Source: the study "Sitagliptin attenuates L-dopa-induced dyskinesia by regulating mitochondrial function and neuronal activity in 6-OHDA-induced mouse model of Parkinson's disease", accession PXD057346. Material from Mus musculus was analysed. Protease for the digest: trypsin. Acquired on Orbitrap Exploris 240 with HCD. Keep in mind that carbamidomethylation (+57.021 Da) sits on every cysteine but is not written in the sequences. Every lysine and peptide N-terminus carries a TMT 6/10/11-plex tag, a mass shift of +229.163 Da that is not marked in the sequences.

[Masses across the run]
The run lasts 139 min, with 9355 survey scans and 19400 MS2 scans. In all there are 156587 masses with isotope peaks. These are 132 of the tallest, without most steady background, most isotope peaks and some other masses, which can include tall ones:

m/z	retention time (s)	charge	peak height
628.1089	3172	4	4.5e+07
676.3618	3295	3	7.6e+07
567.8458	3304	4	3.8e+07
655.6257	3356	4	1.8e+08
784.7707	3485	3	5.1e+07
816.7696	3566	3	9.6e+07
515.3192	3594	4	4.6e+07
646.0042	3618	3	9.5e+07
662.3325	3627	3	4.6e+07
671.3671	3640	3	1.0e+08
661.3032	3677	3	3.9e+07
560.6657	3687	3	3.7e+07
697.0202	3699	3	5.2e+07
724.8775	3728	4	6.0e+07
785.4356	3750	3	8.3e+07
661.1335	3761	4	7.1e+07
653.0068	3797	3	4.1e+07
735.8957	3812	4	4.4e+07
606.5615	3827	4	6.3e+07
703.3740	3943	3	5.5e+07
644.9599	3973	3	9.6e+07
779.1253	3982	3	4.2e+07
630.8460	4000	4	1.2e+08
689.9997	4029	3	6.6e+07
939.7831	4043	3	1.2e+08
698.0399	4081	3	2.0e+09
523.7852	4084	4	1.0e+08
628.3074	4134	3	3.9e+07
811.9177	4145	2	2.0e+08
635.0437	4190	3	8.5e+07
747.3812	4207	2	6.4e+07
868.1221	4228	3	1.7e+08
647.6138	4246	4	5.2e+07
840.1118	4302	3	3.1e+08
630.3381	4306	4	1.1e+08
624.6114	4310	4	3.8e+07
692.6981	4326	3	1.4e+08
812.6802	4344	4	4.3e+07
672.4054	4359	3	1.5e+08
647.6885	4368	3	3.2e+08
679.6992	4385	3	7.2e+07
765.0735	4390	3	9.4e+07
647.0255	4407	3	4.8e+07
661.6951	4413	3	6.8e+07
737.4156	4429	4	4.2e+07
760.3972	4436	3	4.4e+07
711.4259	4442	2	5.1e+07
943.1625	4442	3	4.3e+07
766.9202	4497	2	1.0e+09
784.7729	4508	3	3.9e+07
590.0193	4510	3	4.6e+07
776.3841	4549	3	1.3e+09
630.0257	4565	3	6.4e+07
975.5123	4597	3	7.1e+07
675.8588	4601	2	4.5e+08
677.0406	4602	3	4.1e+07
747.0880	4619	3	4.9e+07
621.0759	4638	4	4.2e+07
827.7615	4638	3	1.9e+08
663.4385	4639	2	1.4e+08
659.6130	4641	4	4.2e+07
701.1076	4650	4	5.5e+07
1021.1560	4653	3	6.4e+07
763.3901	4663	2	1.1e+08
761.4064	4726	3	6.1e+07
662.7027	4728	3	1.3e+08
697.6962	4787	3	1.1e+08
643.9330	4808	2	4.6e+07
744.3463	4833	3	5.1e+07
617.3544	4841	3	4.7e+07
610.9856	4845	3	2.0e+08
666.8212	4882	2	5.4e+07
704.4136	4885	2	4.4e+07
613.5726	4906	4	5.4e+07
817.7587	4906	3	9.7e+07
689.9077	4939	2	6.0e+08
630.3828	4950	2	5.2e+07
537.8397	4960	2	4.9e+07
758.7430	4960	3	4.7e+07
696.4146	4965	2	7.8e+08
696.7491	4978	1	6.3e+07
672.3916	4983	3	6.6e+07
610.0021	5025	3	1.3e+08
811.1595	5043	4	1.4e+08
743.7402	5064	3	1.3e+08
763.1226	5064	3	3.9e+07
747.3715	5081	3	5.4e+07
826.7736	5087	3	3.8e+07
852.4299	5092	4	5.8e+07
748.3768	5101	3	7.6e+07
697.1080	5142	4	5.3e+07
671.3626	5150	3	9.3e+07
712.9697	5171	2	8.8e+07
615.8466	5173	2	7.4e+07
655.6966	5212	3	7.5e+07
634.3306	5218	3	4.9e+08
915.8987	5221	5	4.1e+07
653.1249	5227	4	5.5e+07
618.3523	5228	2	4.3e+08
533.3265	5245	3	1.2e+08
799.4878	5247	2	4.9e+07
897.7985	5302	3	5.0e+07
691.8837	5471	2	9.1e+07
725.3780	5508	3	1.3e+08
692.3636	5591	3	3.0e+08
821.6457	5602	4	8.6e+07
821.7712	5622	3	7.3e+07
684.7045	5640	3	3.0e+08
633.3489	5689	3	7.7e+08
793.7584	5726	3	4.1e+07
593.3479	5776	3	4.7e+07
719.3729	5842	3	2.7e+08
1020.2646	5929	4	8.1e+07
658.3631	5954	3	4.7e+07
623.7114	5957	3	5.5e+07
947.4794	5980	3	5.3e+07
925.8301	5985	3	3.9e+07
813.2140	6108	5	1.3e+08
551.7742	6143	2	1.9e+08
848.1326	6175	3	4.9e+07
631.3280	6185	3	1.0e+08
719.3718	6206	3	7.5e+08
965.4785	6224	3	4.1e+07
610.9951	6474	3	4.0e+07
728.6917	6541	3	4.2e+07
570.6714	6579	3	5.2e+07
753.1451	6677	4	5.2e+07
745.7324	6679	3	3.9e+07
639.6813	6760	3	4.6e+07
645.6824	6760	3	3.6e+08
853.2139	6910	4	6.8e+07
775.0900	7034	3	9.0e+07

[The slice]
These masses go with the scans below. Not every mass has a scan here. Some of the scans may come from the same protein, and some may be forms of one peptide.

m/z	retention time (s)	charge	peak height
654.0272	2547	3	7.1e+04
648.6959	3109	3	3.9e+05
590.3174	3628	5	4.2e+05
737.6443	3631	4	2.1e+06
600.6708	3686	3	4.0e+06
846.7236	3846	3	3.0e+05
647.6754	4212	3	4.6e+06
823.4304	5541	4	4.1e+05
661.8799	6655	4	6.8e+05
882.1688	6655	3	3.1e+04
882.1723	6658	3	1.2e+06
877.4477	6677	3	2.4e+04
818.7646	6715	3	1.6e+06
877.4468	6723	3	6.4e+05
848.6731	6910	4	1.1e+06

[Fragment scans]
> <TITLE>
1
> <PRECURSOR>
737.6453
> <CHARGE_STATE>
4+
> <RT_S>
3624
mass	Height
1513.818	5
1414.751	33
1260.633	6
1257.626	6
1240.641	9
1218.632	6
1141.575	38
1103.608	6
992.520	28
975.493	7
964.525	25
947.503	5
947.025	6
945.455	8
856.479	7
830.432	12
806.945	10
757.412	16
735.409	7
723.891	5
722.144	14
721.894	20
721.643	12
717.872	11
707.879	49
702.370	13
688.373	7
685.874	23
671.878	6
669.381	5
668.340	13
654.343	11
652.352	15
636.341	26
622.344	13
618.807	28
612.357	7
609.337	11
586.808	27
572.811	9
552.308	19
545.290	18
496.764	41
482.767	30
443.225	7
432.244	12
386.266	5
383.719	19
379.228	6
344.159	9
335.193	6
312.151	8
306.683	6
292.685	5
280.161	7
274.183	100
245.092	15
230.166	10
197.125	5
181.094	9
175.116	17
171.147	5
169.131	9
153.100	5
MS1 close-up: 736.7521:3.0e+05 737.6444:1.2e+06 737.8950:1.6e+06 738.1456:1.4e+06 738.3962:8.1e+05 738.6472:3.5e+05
Peaks accounted for: 175.116 [y1] | 274.183 [y2] | 1103.608 [y7] | 552.308 [y7^2] | 1218.632 [y8] | 1414.751 [y10] | 707.879 [y10^2] | 1513.818 [y11] | 757.412 [y11^2] | 806.945 [y12^2] | 856.479 [y13^2] | 386.266 [b1] | 612.357 [b3] | 306.683 [b3^2] | 669.381 [b4] | 335.193 [b4^2] | 383.719 [b5^2] | 432.244 [b6^2] | 992.520 [b7] | 496.764 [b7^2] | 545.290 [b8^2] | 618.807 [b9^2] | 668.340 [b10^2] | 717.872 [b11^2] | 652.352 [b4-17] | 975.493 [b7-17] | 964.525 [a7] | 721.643 [parent-64^4] | 169.131 [VP-28 internal] | 197.125 [VP internal] | 245.092 [PM[Oxidation] internal] | 312.151 [PVD internal] | 344.159 [PM[Oxidation]V internal] | 443.225 [PM[Oxidation]VV internal] | 230.166 [whole tag] | 721.894 [parent-64^4 iso1] | 722.144 [parent-64^4 iso2]
Rank 1: RPEGPPEPM[Oxidation]VVVPVDVEKEDVR
Chance of being right: 0.99
Close rivals: none in contention
From: Protein-tyrosine kinase 2-beta (Ptk2b, Q9QVP9)

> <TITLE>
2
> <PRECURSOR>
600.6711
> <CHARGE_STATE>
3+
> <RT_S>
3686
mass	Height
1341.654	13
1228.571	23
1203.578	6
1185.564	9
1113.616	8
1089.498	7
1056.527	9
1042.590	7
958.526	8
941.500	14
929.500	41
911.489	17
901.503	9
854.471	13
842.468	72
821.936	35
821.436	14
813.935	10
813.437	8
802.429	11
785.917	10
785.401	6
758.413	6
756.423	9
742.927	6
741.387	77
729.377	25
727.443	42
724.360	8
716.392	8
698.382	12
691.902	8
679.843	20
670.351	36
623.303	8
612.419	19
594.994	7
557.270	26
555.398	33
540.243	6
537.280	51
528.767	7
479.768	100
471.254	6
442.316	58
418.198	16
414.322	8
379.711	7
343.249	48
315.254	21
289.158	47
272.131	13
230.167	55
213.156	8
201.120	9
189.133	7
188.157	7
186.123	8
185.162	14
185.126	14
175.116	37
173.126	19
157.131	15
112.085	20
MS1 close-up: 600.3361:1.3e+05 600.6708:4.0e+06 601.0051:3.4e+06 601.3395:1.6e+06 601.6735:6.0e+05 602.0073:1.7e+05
Peaks accounted for: 175.116 [y1] | 289.158 [y2] | 418.198 [y3] | 758.413 [y6] | 379.711 [y6^2] | 958.526 [y8] | 479.768 [y8^2] | 537.280 [y9^2] | 623.303 [y11^2] | 679.843 [y12^2] | 729.377 [y13^2] | 343.249 [b1] | 442.316 [b2] | 555.398 [b3] | 612.419 [b4] | 727.443 [b5] | 842.468 [b6] | 929.500 [b7] | 1042.590 [b8] | 1113.616 [b9] | 691.902 [b11^2] | 756.423 [b12^2] | 813.437 [b13^2] | 272.131 [y2-17] | 557.270 [y4-17] | 670.351 [y5-17] | 741.387 [y6-17] | 854.471 [y7-17] | 941.500 [y8-17] | 471.254 [y8-17^2] | 1056.527 [y9-17] | 528.767 [y9-17^2] | 1228.571 [y11-17] | 1341.654 [y12-17] | 911.489 [b7-18] | 315.254 [a1] | 414.322 [a2] | 901.503 [a7] | 594.994 [parent-17^3] | 157.131 [LA-28 internal] | 173.126 [SL-28 internal] | 185.126 [LA internal] | 185.162 [VL-28 internal] | 201.120 [SL internal] | 213.156 [VL internal] | 112.085 [imm. R-17] | 230.167 [whole tag] | 813.935 [b13^2 iso1]
Rank 1: LVLGDN[Deamidated]SLAIRENR
Chance of being right: 0.99
Close rivals: none in contention
From: Aspartate aminotransferase, cytoplasmic (Got1, P05201)

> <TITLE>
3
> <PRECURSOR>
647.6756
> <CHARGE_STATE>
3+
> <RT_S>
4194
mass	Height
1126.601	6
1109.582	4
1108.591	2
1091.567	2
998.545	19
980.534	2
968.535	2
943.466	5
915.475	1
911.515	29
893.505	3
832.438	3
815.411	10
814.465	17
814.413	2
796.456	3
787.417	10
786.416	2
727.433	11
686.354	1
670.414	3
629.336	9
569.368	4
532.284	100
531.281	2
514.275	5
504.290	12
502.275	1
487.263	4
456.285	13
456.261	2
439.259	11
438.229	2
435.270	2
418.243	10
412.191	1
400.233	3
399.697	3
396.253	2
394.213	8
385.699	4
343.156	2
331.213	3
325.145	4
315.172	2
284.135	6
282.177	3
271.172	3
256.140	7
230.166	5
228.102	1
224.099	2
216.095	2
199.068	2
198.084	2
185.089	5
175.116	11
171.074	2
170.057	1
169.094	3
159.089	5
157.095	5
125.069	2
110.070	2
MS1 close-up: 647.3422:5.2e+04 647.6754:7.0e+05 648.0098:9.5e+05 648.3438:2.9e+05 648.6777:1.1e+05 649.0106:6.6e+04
Peaks accounted for: 175.116 [y1] | 456.285 [y4] | 569.368 [y5] | 670.414 [y6] | 727.433 [y7] | 814.465 [y8] | 911.515 [y9] | 456.261 [y9^2] | 998.545 [y10] | 1126.601 [y11] | 331.213 [b1] | 418.243 [b2] | 532.284 [b3] | 629.336 [b4] | 815.411 [b5] | 943.466 [b6] | 271.172 [y2-17] | 439.259 [y4-17] | 796.456 [y8-18] | 893.505 [y9-18] | 980.534 [y10-18] | 1108.591 [y11-18] | 1109.582 [y11-17] | 400.233 [b2-18] | 514.275 [b3-18] | 504.290 [a3] | 787.417 [a5] | 915.475 [a6] | 157.095 [SP-28 internal] | 169.094 [PA internal] | 185.089 [SP internal] | 198.084 [QS-18 internal] | 216.095 [QS internal] | 256.140 [PW-28 internal] | 282.177 [LPA internal] | 284.135 [PW internal] | 343.156 [PSGT internal] | 412.191 [PWQ internal] | 159.089 [imm. W] | 230.166 [whole tag]
Rank 1: TSNPWQSPSGTLPALR
Chance of being right: 0.99
Close rivals: none in contention
From: Metaxin-1 (Mtx1, P47802)

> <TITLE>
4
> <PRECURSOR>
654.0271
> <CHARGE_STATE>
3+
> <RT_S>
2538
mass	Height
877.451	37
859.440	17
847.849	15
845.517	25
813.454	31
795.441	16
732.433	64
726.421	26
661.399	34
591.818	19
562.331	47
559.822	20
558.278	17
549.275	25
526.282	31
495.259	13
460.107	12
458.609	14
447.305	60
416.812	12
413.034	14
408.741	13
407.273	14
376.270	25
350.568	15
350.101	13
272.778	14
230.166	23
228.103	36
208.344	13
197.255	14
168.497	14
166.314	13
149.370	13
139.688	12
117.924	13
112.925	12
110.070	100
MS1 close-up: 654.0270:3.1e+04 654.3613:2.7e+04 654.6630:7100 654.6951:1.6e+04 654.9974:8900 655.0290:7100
Peaks accounted for: 376.270 [y1] | 447.305 [y2] | 562.331 [y3] | 661.399 [y4] | 732.433 [y5] | 845.517 [y6] | 877.451 [b6] | 558.278 [b8^2] | 726.421 [b5-64] | 813.454 [b6-64] | 859.440 [b6-18] | 549.275 [b8-18^2] | 110.070 [imm. H] | 230.166 [whole tag]
Rank 1: QM[Oxidation]LTASHTLAVDAK
Chance of being right: 0.99
Close rivals: none in contention
From: Protein-tyrosine kinase 2-beta (Ptk2b, Q9QVP9)

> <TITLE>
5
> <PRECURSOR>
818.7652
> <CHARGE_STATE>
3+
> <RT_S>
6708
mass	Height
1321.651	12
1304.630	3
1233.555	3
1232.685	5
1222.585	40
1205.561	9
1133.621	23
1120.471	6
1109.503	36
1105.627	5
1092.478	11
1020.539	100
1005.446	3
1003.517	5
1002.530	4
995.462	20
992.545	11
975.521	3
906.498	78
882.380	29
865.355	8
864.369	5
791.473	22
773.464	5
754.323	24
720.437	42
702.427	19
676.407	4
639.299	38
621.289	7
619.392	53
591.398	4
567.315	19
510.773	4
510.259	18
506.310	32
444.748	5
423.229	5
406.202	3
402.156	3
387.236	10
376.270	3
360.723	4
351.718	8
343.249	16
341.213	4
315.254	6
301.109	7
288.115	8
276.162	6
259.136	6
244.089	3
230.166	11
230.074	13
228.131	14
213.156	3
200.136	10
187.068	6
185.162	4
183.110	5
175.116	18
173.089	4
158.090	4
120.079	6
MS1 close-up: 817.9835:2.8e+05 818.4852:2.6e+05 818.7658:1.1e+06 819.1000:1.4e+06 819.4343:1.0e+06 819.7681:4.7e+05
Peaks accounted for: 175.116 [y1] | 276.162 [y2] | 423.229 [y3] | 510.259 [y4] | 639.299 [y5] | 754.323 [y6] | 882.380 [y7] | 995.462 [y8] | 1109.503 [y9] | 1222.585 [y10] | 1321.651 [y11] | 343.249 [b1] | 506.310 [b2] | 619.392 [b3] | 720.437 [b4] | 791.473 [b5] | 906.498 [b6] | 1020.539 [b7] | 1133.621 [b8] | 1232.685 [b9] | 158.090 [y1-17] | 259.136 [y2-17] | 406.202 [y3-17] | 621.289 [y5-18] | 864.369 [y7-18] | 865.355 [y7-17] | 1092.478 [y9-17] | 1205.561 [y10-17] | 1304.630 [y11-17] | 702.427 [b4-18] | 773.464 [b5-18] | 1002.530 [b7-18] | 1003.517 [b7-17] | 315.254 [a1] | 591.398 [a3] | 992.545 [a7] | 1105.627 [a8] | 173.089 [TA internal] | 185.162 [LV-28 internal] | 187.068 [AD internal] | 200.136 [NL-28 internal] | 213.156 [LV internal] | 228.131 [NL internal] | 230.074 [DN internal] | 244.089 [QD internal] | 288.115 [TAD internal] | 301.109 [ADN internal] | 341.213 [LNL internal] | 402.156 [TADN internal] | 120.079 [imm. F] | 230.166 [whole tag]
Rank 1: IYLTADNLVLNLQDESFTR
Chance of being right: 0.99
Close rivals: none in contention
From: Prohibitin-2 (Phb2, O35129)

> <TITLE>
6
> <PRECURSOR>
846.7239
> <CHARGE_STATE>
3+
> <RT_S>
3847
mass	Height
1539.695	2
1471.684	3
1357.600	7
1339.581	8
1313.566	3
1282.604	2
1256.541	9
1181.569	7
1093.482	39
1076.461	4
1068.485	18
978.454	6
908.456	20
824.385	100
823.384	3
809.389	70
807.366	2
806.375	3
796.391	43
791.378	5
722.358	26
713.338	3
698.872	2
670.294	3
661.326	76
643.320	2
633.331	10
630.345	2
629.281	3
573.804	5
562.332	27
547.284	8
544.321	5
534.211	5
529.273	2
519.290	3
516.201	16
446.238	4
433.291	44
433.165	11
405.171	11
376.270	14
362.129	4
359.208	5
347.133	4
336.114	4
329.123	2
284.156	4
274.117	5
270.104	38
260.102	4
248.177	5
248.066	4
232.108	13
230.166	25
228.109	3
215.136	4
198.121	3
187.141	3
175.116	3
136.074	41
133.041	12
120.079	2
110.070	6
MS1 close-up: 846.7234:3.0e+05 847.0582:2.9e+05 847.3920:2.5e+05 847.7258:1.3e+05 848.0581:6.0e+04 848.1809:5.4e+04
Peaks accounted for: 376.270 [y1] | 433.291 [y2] | 562.332 [y3] | 722.358 [y4] | 809.389 [y5] | 908.456 [y6] | 1068.485 [y7] | 1181.569 [y8] | 1282.604 [y9] | 359.208 [b1] | 446.238 [b2] | 547.284 [b3] | 661.326 [b4] | 824.385 [b5] | 978.454 [b7] | 1093.482 [b8] | 1256.541 [b9] | 1357.600 [b10] | 544.321 [y3-18] | 791.378 [y5-18] | 529.273 [b3-18] | 643.320 [b4-18] | 806.375 [b5-18] | 807.366 [b5-17] | 1076.461 [b8-17] | 1339.581 [b10-18] | 519.290 [a3] | 633.331 [a4] | 796.391 [a5] | 187.141 [TL-28 internal] | 215.136 [TL internal] | 232.108 [CV-28 internal] | 248.066 [SC internal] | 260.102 [CV internal] | 270.104 [PGD internal] | 274.117 [LC internal] | 329.123 [CVS-18 internal] | 336.114 [GDY internal] | 347.133 [CVS internal] | 433.165 [YPGD internal] | 534.211 [PGDYT internal] | 133.041 [imm. C(cam)] | 136.074 [imm. Y] | 230.166 [whole tag]
Rank 1: ESTNYPGDYTLCVSCEGK
Chance of being right: 0.99
Close rivals: none in contention
From: Tyrosine-protein kinase CSK (Csk, P41241)

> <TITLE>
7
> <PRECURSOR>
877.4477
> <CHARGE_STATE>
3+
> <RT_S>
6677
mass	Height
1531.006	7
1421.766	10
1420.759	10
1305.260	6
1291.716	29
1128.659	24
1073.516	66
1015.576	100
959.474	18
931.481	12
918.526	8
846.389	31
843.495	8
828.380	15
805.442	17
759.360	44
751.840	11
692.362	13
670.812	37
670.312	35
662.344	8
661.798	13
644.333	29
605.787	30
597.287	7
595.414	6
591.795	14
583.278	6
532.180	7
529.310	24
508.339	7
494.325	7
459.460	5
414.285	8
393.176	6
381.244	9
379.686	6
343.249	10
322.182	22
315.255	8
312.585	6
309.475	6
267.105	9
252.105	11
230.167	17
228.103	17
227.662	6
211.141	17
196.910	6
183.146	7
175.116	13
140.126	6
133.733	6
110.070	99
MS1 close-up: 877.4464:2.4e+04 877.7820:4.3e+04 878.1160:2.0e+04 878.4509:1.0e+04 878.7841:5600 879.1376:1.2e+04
Peaks accounted for: 175.116 [y1] | 322.182 [y2] | 692.362 [y6] | 805.442 [y7] | 918.526 [y8] | 1015.576 [y9] | 1128.659 [y10] | 1291.716 [y11] | 1420.759 [y12] | 343.249 [b1] | 414.285 [b2] | 529.310 [b3] | 644.333 [b4] | 759.360 [b5] | 846.389 [b6] | 959.474 [b7] | 1073.516 [b8] | 605.787 [b9^2] | 670.312 [b10^2] | 751.840 [b11^2] | 828.380 [b6-18] | 661.798 [b10-17^2] | 315.255 [a1] | 931.481 [a7] | 183.146 [LP-28 internal] | 211.141 [LP internal] | 252.105 [NH internal] | 267.105 [HE internal] | 381.244 [PILG internal] | 494.325 [PILGL internal] | 110.070 [imm. H] | 230.167 [whole tag] | 670.812 [b10^2 iso1] | 1421.766 [y12 iso1]
Rank 1: IAN[Deamidated]DN[Deamidated]SLNHEYLPILGLAEFR
Chance of being right: 0.99
Close rivals: none in contention
From: Aspartate aminotransferase, cytoplasmic (Got1, P05201)

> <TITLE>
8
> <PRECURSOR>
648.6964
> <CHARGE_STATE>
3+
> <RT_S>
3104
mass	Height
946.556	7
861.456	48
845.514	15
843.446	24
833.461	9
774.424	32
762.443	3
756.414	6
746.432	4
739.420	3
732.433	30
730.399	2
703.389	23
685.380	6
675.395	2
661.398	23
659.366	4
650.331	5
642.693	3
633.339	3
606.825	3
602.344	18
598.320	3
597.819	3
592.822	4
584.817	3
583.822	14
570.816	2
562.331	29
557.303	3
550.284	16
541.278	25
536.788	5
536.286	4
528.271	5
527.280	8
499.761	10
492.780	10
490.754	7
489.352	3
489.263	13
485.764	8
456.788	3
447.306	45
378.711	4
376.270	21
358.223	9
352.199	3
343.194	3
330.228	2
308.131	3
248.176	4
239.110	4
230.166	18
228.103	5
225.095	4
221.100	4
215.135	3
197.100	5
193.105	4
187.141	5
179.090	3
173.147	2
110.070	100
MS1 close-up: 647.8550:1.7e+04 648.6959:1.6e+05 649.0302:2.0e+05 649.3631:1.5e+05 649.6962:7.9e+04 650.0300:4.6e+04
Relative to scan 4, this peptide measures about 15.99 Da lighter. The peaks in common include scan 4's y1, y2, y3, y4, y5 and y6. Shifted by that mass, divided by the ion's charge: that scan's b6 to 861.456, b8^2 to 550.284.
Peaks accounted for: 376.270 [y1] | 447.306 [y2] | 562.331 [y3] | 661.398 [y4] | 732.433 [y5] | 845.514 [y6] | 946.556 [y7] | 358.223 [b1] | 489.263 [b2] | 602.344 [b3] | 703.389 [b4] | 774.424 [b5] | 861.456 [b6] | 499.761 [b7^2] | 550.284 [b8^2] | 606.825 [b9^2] | 685.380 [b4-18] | 756.414 [b5-18] | 843.446 [b6-18] | 490.754 [b7-18^2] | 541.278 [b8-18^2] | 597.819 [b9-18^2] | 633.339 [b10-18^2] | 330.228 [a1] | 675.395 [a4] | 746.432 [a5] | 833.461 [a6] | 642.693 [parent-18^3] | 187.141 [LT-28 internal] | 197.100 [SH-28 internal] | 215.135 [LT internal] | 221.100 [HT-18 internal] | 225.095 [SH internal] | 239.110 [HT internal] | 110.070 [imm. H] | 230.166 [whole tag] | 598.320 [b9-18^2 iso1]
Rank 1: QMLTASHTLAVDAK
Chance of being right: 0.99
Close rivals: none in contention
From: Protein-tyrosine kinase 2-beta (Ptk2b, Q9QVP9)

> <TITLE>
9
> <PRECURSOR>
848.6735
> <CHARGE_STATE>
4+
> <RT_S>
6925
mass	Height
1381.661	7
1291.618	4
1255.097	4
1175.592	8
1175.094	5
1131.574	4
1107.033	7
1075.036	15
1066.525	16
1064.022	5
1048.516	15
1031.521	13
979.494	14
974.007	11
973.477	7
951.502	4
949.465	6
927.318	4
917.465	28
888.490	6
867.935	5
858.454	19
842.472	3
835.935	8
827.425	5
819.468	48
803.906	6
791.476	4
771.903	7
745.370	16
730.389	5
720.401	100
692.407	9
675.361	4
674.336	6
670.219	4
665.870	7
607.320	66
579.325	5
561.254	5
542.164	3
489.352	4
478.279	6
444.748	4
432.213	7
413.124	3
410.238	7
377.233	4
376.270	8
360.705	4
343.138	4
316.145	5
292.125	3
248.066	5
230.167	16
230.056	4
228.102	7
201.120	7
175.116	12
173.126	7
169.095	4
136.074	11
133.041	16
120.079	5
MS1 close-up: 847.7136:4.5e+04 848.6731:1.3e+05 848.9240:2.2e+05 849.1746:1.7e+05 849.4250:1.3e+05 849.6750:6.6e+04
Peaks accounted for: 175.116 [y1] | 432.213 [y3] | 561.254 [y4] | 674.336 [y5] | 745.370 [y6] | 858.454 [y7] | 973.477 [y8] | 665.870 [y9^2] | 730.389 [y10^2] | 803.906 [y11^2] | 867.935 [y12^2] | 949.465 [y13^2] | 1107.033 [y16^2] | 377.233 [b1] | 478.279 [b2] | 607.320 [b3] | 720.401 [b4] | 819.468 [b5] | 979.494 [b6] | 1066.525 [b7] | 1381.661 [b10] | 771.903 [y11-64^2] | 835.935 [y12-64^2] | 917.465 [y13-64^2] | 1075.036 [y16-64^2] | 1048.516 [b7-18] | 579.325 [a3] | 692.407 [a4] | 791.476 [a5] | 951.502 [a6] | 173.126 [SL-28 internal] | 201.120 [SL internal] | 230.056 [CS-18 internal] | 248.066 [CS internal] | 292.125 [YQ internal] | 316.145 [LSD internal] | 120.079 [imm. F] | 133.041 [imm. C(cam)] | 136.074 [imm. Y] | 230.167 [whole tag]
Rank 1: FTELVCSLSDIYQM[Oxidation]EKDIAIEQER
Chance of being right: 0.99
Close rivals: none in contention
From: Protein-tyrosine kinase 2-beta (Ptk2b, Q9QVP9)

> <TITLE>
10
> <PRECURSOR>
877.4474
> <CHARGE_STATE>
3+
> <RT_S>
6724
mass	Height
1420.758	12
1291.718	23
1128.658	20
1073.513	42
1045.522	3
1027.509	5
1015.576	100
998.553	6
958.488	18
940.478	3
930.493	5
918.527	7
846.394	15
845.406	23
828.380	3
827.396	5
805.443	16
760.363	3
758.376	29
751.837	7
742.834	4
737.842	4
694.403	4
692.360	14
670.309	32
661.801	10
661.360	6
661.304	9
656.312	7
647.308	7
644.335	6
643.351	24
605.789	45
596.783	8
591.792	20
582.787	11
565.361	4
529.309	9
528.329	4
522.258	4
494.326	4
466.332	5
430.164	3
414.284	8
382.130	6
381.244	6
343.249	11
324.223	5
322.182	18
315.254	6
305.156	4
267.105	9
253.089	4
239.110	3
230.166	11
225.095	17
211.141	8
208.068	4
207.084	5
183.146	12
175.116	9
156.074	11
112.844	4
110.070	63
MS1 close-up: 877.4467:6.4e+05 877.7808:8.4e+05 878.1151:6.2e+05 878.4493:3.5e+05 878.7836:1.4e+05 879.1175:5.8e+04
The same precursor as scan 7. A modification may sit on another residue here, which would move the fragments between the two sites. Shared peaks include that scan's y2, y6, y7, y8, y9, y10, y11 and y12.
Peaks accounted for: 175.116 [y1] | 322.182 [y2] | 522.258 [y4] | 692.360 [y6] | 805.443 [y7] | 918.527 [y8] | 1015.576 [y9] | 1128.658 [y10] | 1291.718 [y11] | 1420.758 [y12] | 343.249 [b1] | 414.284 [b2] | 528.329 [b3] | 643.351 [b4] | 758.376 [b5] | 845.406 [b6] | 958.488 [b7] | 1073.513 [b8] | 605.789 [b9^2] | 670.309 [b10^2] | 751.837 [b11^2] | 305.156 [y2-17] | 998.553 [y9-17] | 827.396 [b6-18] | 828.380 [b6-17] | 940.478 [b7-18] | 596.783 [b9-18^2] | 661.304 [b10-18^2] | 661.801 [b10-17^2] | 742.834 [b11-18^2] | 315.254 [a1] | 930.493 [a7] | 1045.522 [a8] | 183.146 [LP-28 internal] | 211.141 [LP internal] | 225.095 [N[Deamidated]H-28 internal] | 239.110 [HE-28 internal] | 253.089 [N[Deamidated]H internal] | 267.105 [HE internal] | 324.223 [LPI internal] | 381.244 [PILG internal] | 382.130 [N[Deamidated]HE internal] | 430.164 [HEY internal] | 494.326 [PILGL internal] | 565.361 [PILGLA internal] | 110.070 [imm. H] | 230.166 [whole tag]
Rank 1: IANDN[Deamidated]SLN[Deamidated]HEYLPILGLAEFR
Chance of being right: 0.50
Close rivals: IAN[Deamidated]DNSLN[Deamidated]HEYLPILGLAEFR (0.45)
Too few site-determining ions to place the modification firmly.
From: Aspartate aminotransferase, cytoplasmic (Got1, P05201)

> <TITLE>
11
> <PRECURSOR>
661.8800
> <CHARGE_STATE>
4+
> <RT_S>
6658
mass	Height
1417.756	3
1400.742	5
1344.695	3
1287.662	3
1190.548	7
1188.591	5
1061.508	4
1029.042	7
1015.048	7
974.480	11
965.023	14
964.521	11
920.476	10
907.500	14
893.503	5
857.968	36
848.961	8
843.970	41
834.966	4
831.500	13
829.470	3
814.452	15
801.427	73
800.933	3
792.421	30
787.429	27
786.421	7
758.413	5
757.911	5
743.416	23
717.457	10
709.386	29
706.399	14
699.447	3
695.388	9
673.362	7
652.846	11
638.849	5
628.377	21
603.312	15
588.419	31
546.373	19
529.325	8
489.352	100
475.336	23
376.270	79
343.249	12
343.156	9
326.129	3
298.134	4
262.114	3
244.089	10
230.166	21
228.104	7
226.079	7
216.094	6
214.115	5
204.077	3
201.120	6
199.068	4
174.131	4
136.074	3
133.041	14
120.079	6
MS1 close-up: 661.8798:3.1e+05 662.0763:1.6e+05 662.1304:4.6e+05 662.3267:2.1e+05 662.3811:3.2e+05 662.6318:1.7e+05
Peaks accounted for: 376.270 [y1] | 489.352 [y2] | 588.419 [y3] | 717.457 [y4] | 831.500 [y5] | 343.249 [b1] | 628.377 [b4] | 920.476 [b6] | 603.312 [b8^2] | 652.846 [b9^2] | 1417.756 [b10] | 709.386 [b10^2] | 757.911 [b11^2] | 801.427 [b12^2] | 857.968 [b13^2] | 907.500 [b14^2] | 964.521 [b15^2] | 1029.042 [b16^2] | 699.447 [y4-18] | 1188.591 [b8-17] | 1287.662 [b9-17] | 1400.742 [b10-17] | 792.421 [b12-18^2] | 848.961 [b13-18^2] | 201.120 [SI internal] | 214.115 [VN internal] | 216.094 [NE-28 internal] | 226.079 [NE-18 internal] | 244.089 [NE internal] | 343.156 [VNE internal] | 136.074 [imm. Y] | 230.166 [whole tag] | 758.413 [b11^2 iso1] | 965.023 [b15^2 iso1]
Rank 1: LGLDYEERVLPSIVNEVLK
Chance of being right: 0.99
Close rivals: none in contention
From: Prohibitin-2 (Phb2, O35129)
Further peaks fit a co-eluting peptide: LWVDACSEM[Oxidation]FGGLDICAVK (4+), giving 475.336 [y2] | 529.325 [b2] | 546.373 [y3] | 706.399 [y4] | 743.416 [b4] | 814.452 [b5] | 974.480 [b6] | 1061.508 [b7] | 1190.548 [b8]

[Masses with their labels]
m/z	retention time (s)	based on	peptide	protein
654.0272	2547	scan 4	QM[Oxidation]LTASHTLAVDAK	Ptk2b
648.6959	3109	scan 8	QMLTASHTLAVDAK	Ptk2b
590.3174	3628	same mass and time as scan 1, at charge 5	RPEGPPEPM[Oxidation]VVVPVDVEKEDVR	Ptk2b
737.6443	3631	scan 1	RPEGPPEPM[Oxidation]VVVPVDVEKEDVR	Ptk2b
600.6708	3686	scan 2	LVLGDN[Deamidated]SLAIRENR	Got1
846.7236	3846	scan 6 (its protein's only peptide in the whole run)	ESTNYPGDYTLCVSCEGK	Csk (rests on one peptide)
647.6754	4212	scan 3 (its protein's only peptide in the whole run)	TSNPWQSPSGTLPALR	Mtx1 (rests on one peptide)
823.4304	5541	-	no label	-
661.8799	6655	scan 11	LGLDYEERVLPSIVNEVLK	Phb2
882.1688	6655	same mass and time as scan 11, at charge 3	LGLDYEERVLPSIVNEVLK	Phb2
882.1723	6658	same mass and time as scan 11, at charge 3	LGLDYEERVLPSIVNEVLK	Phb2
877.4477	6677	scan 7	IAN[Deamidated]DN[Deamidated]SLNHEYLPILGLAEFR	Got1
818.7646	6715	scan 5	IYLTADNLVLNLQDESFTR	Phb2
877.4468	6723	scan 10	IANDN[Deamidated]SLN[Deamidated]HEYLPILGLAEFR (site uncertain)	Got1
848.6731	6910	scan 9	FTELVCSLSDIYQM[Oxidation]EKDIAIEQER	Ptk2b

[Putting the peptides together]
- Scans 1, 4, 8 and 9: 3 peptides of Protein-tyrosine kinase 2-beta (Ptk2b, Q9QVP9). These scans cover residues 18-39, 672-695 and 975-988 of its 1009 residues.
- Scans 2, 7 and 10: 2 peptides of Aspartate aminotransferase, cytoplasmic (Got1, P05201). These scans cover residues 61-81 and 87-100 of its 413 residues.
- Scans 5 and 11: 2 peptides of Prohibitin-2 (Phb2, O35129). These scans cover residues 124-142 and 271-289 of its 299 residues.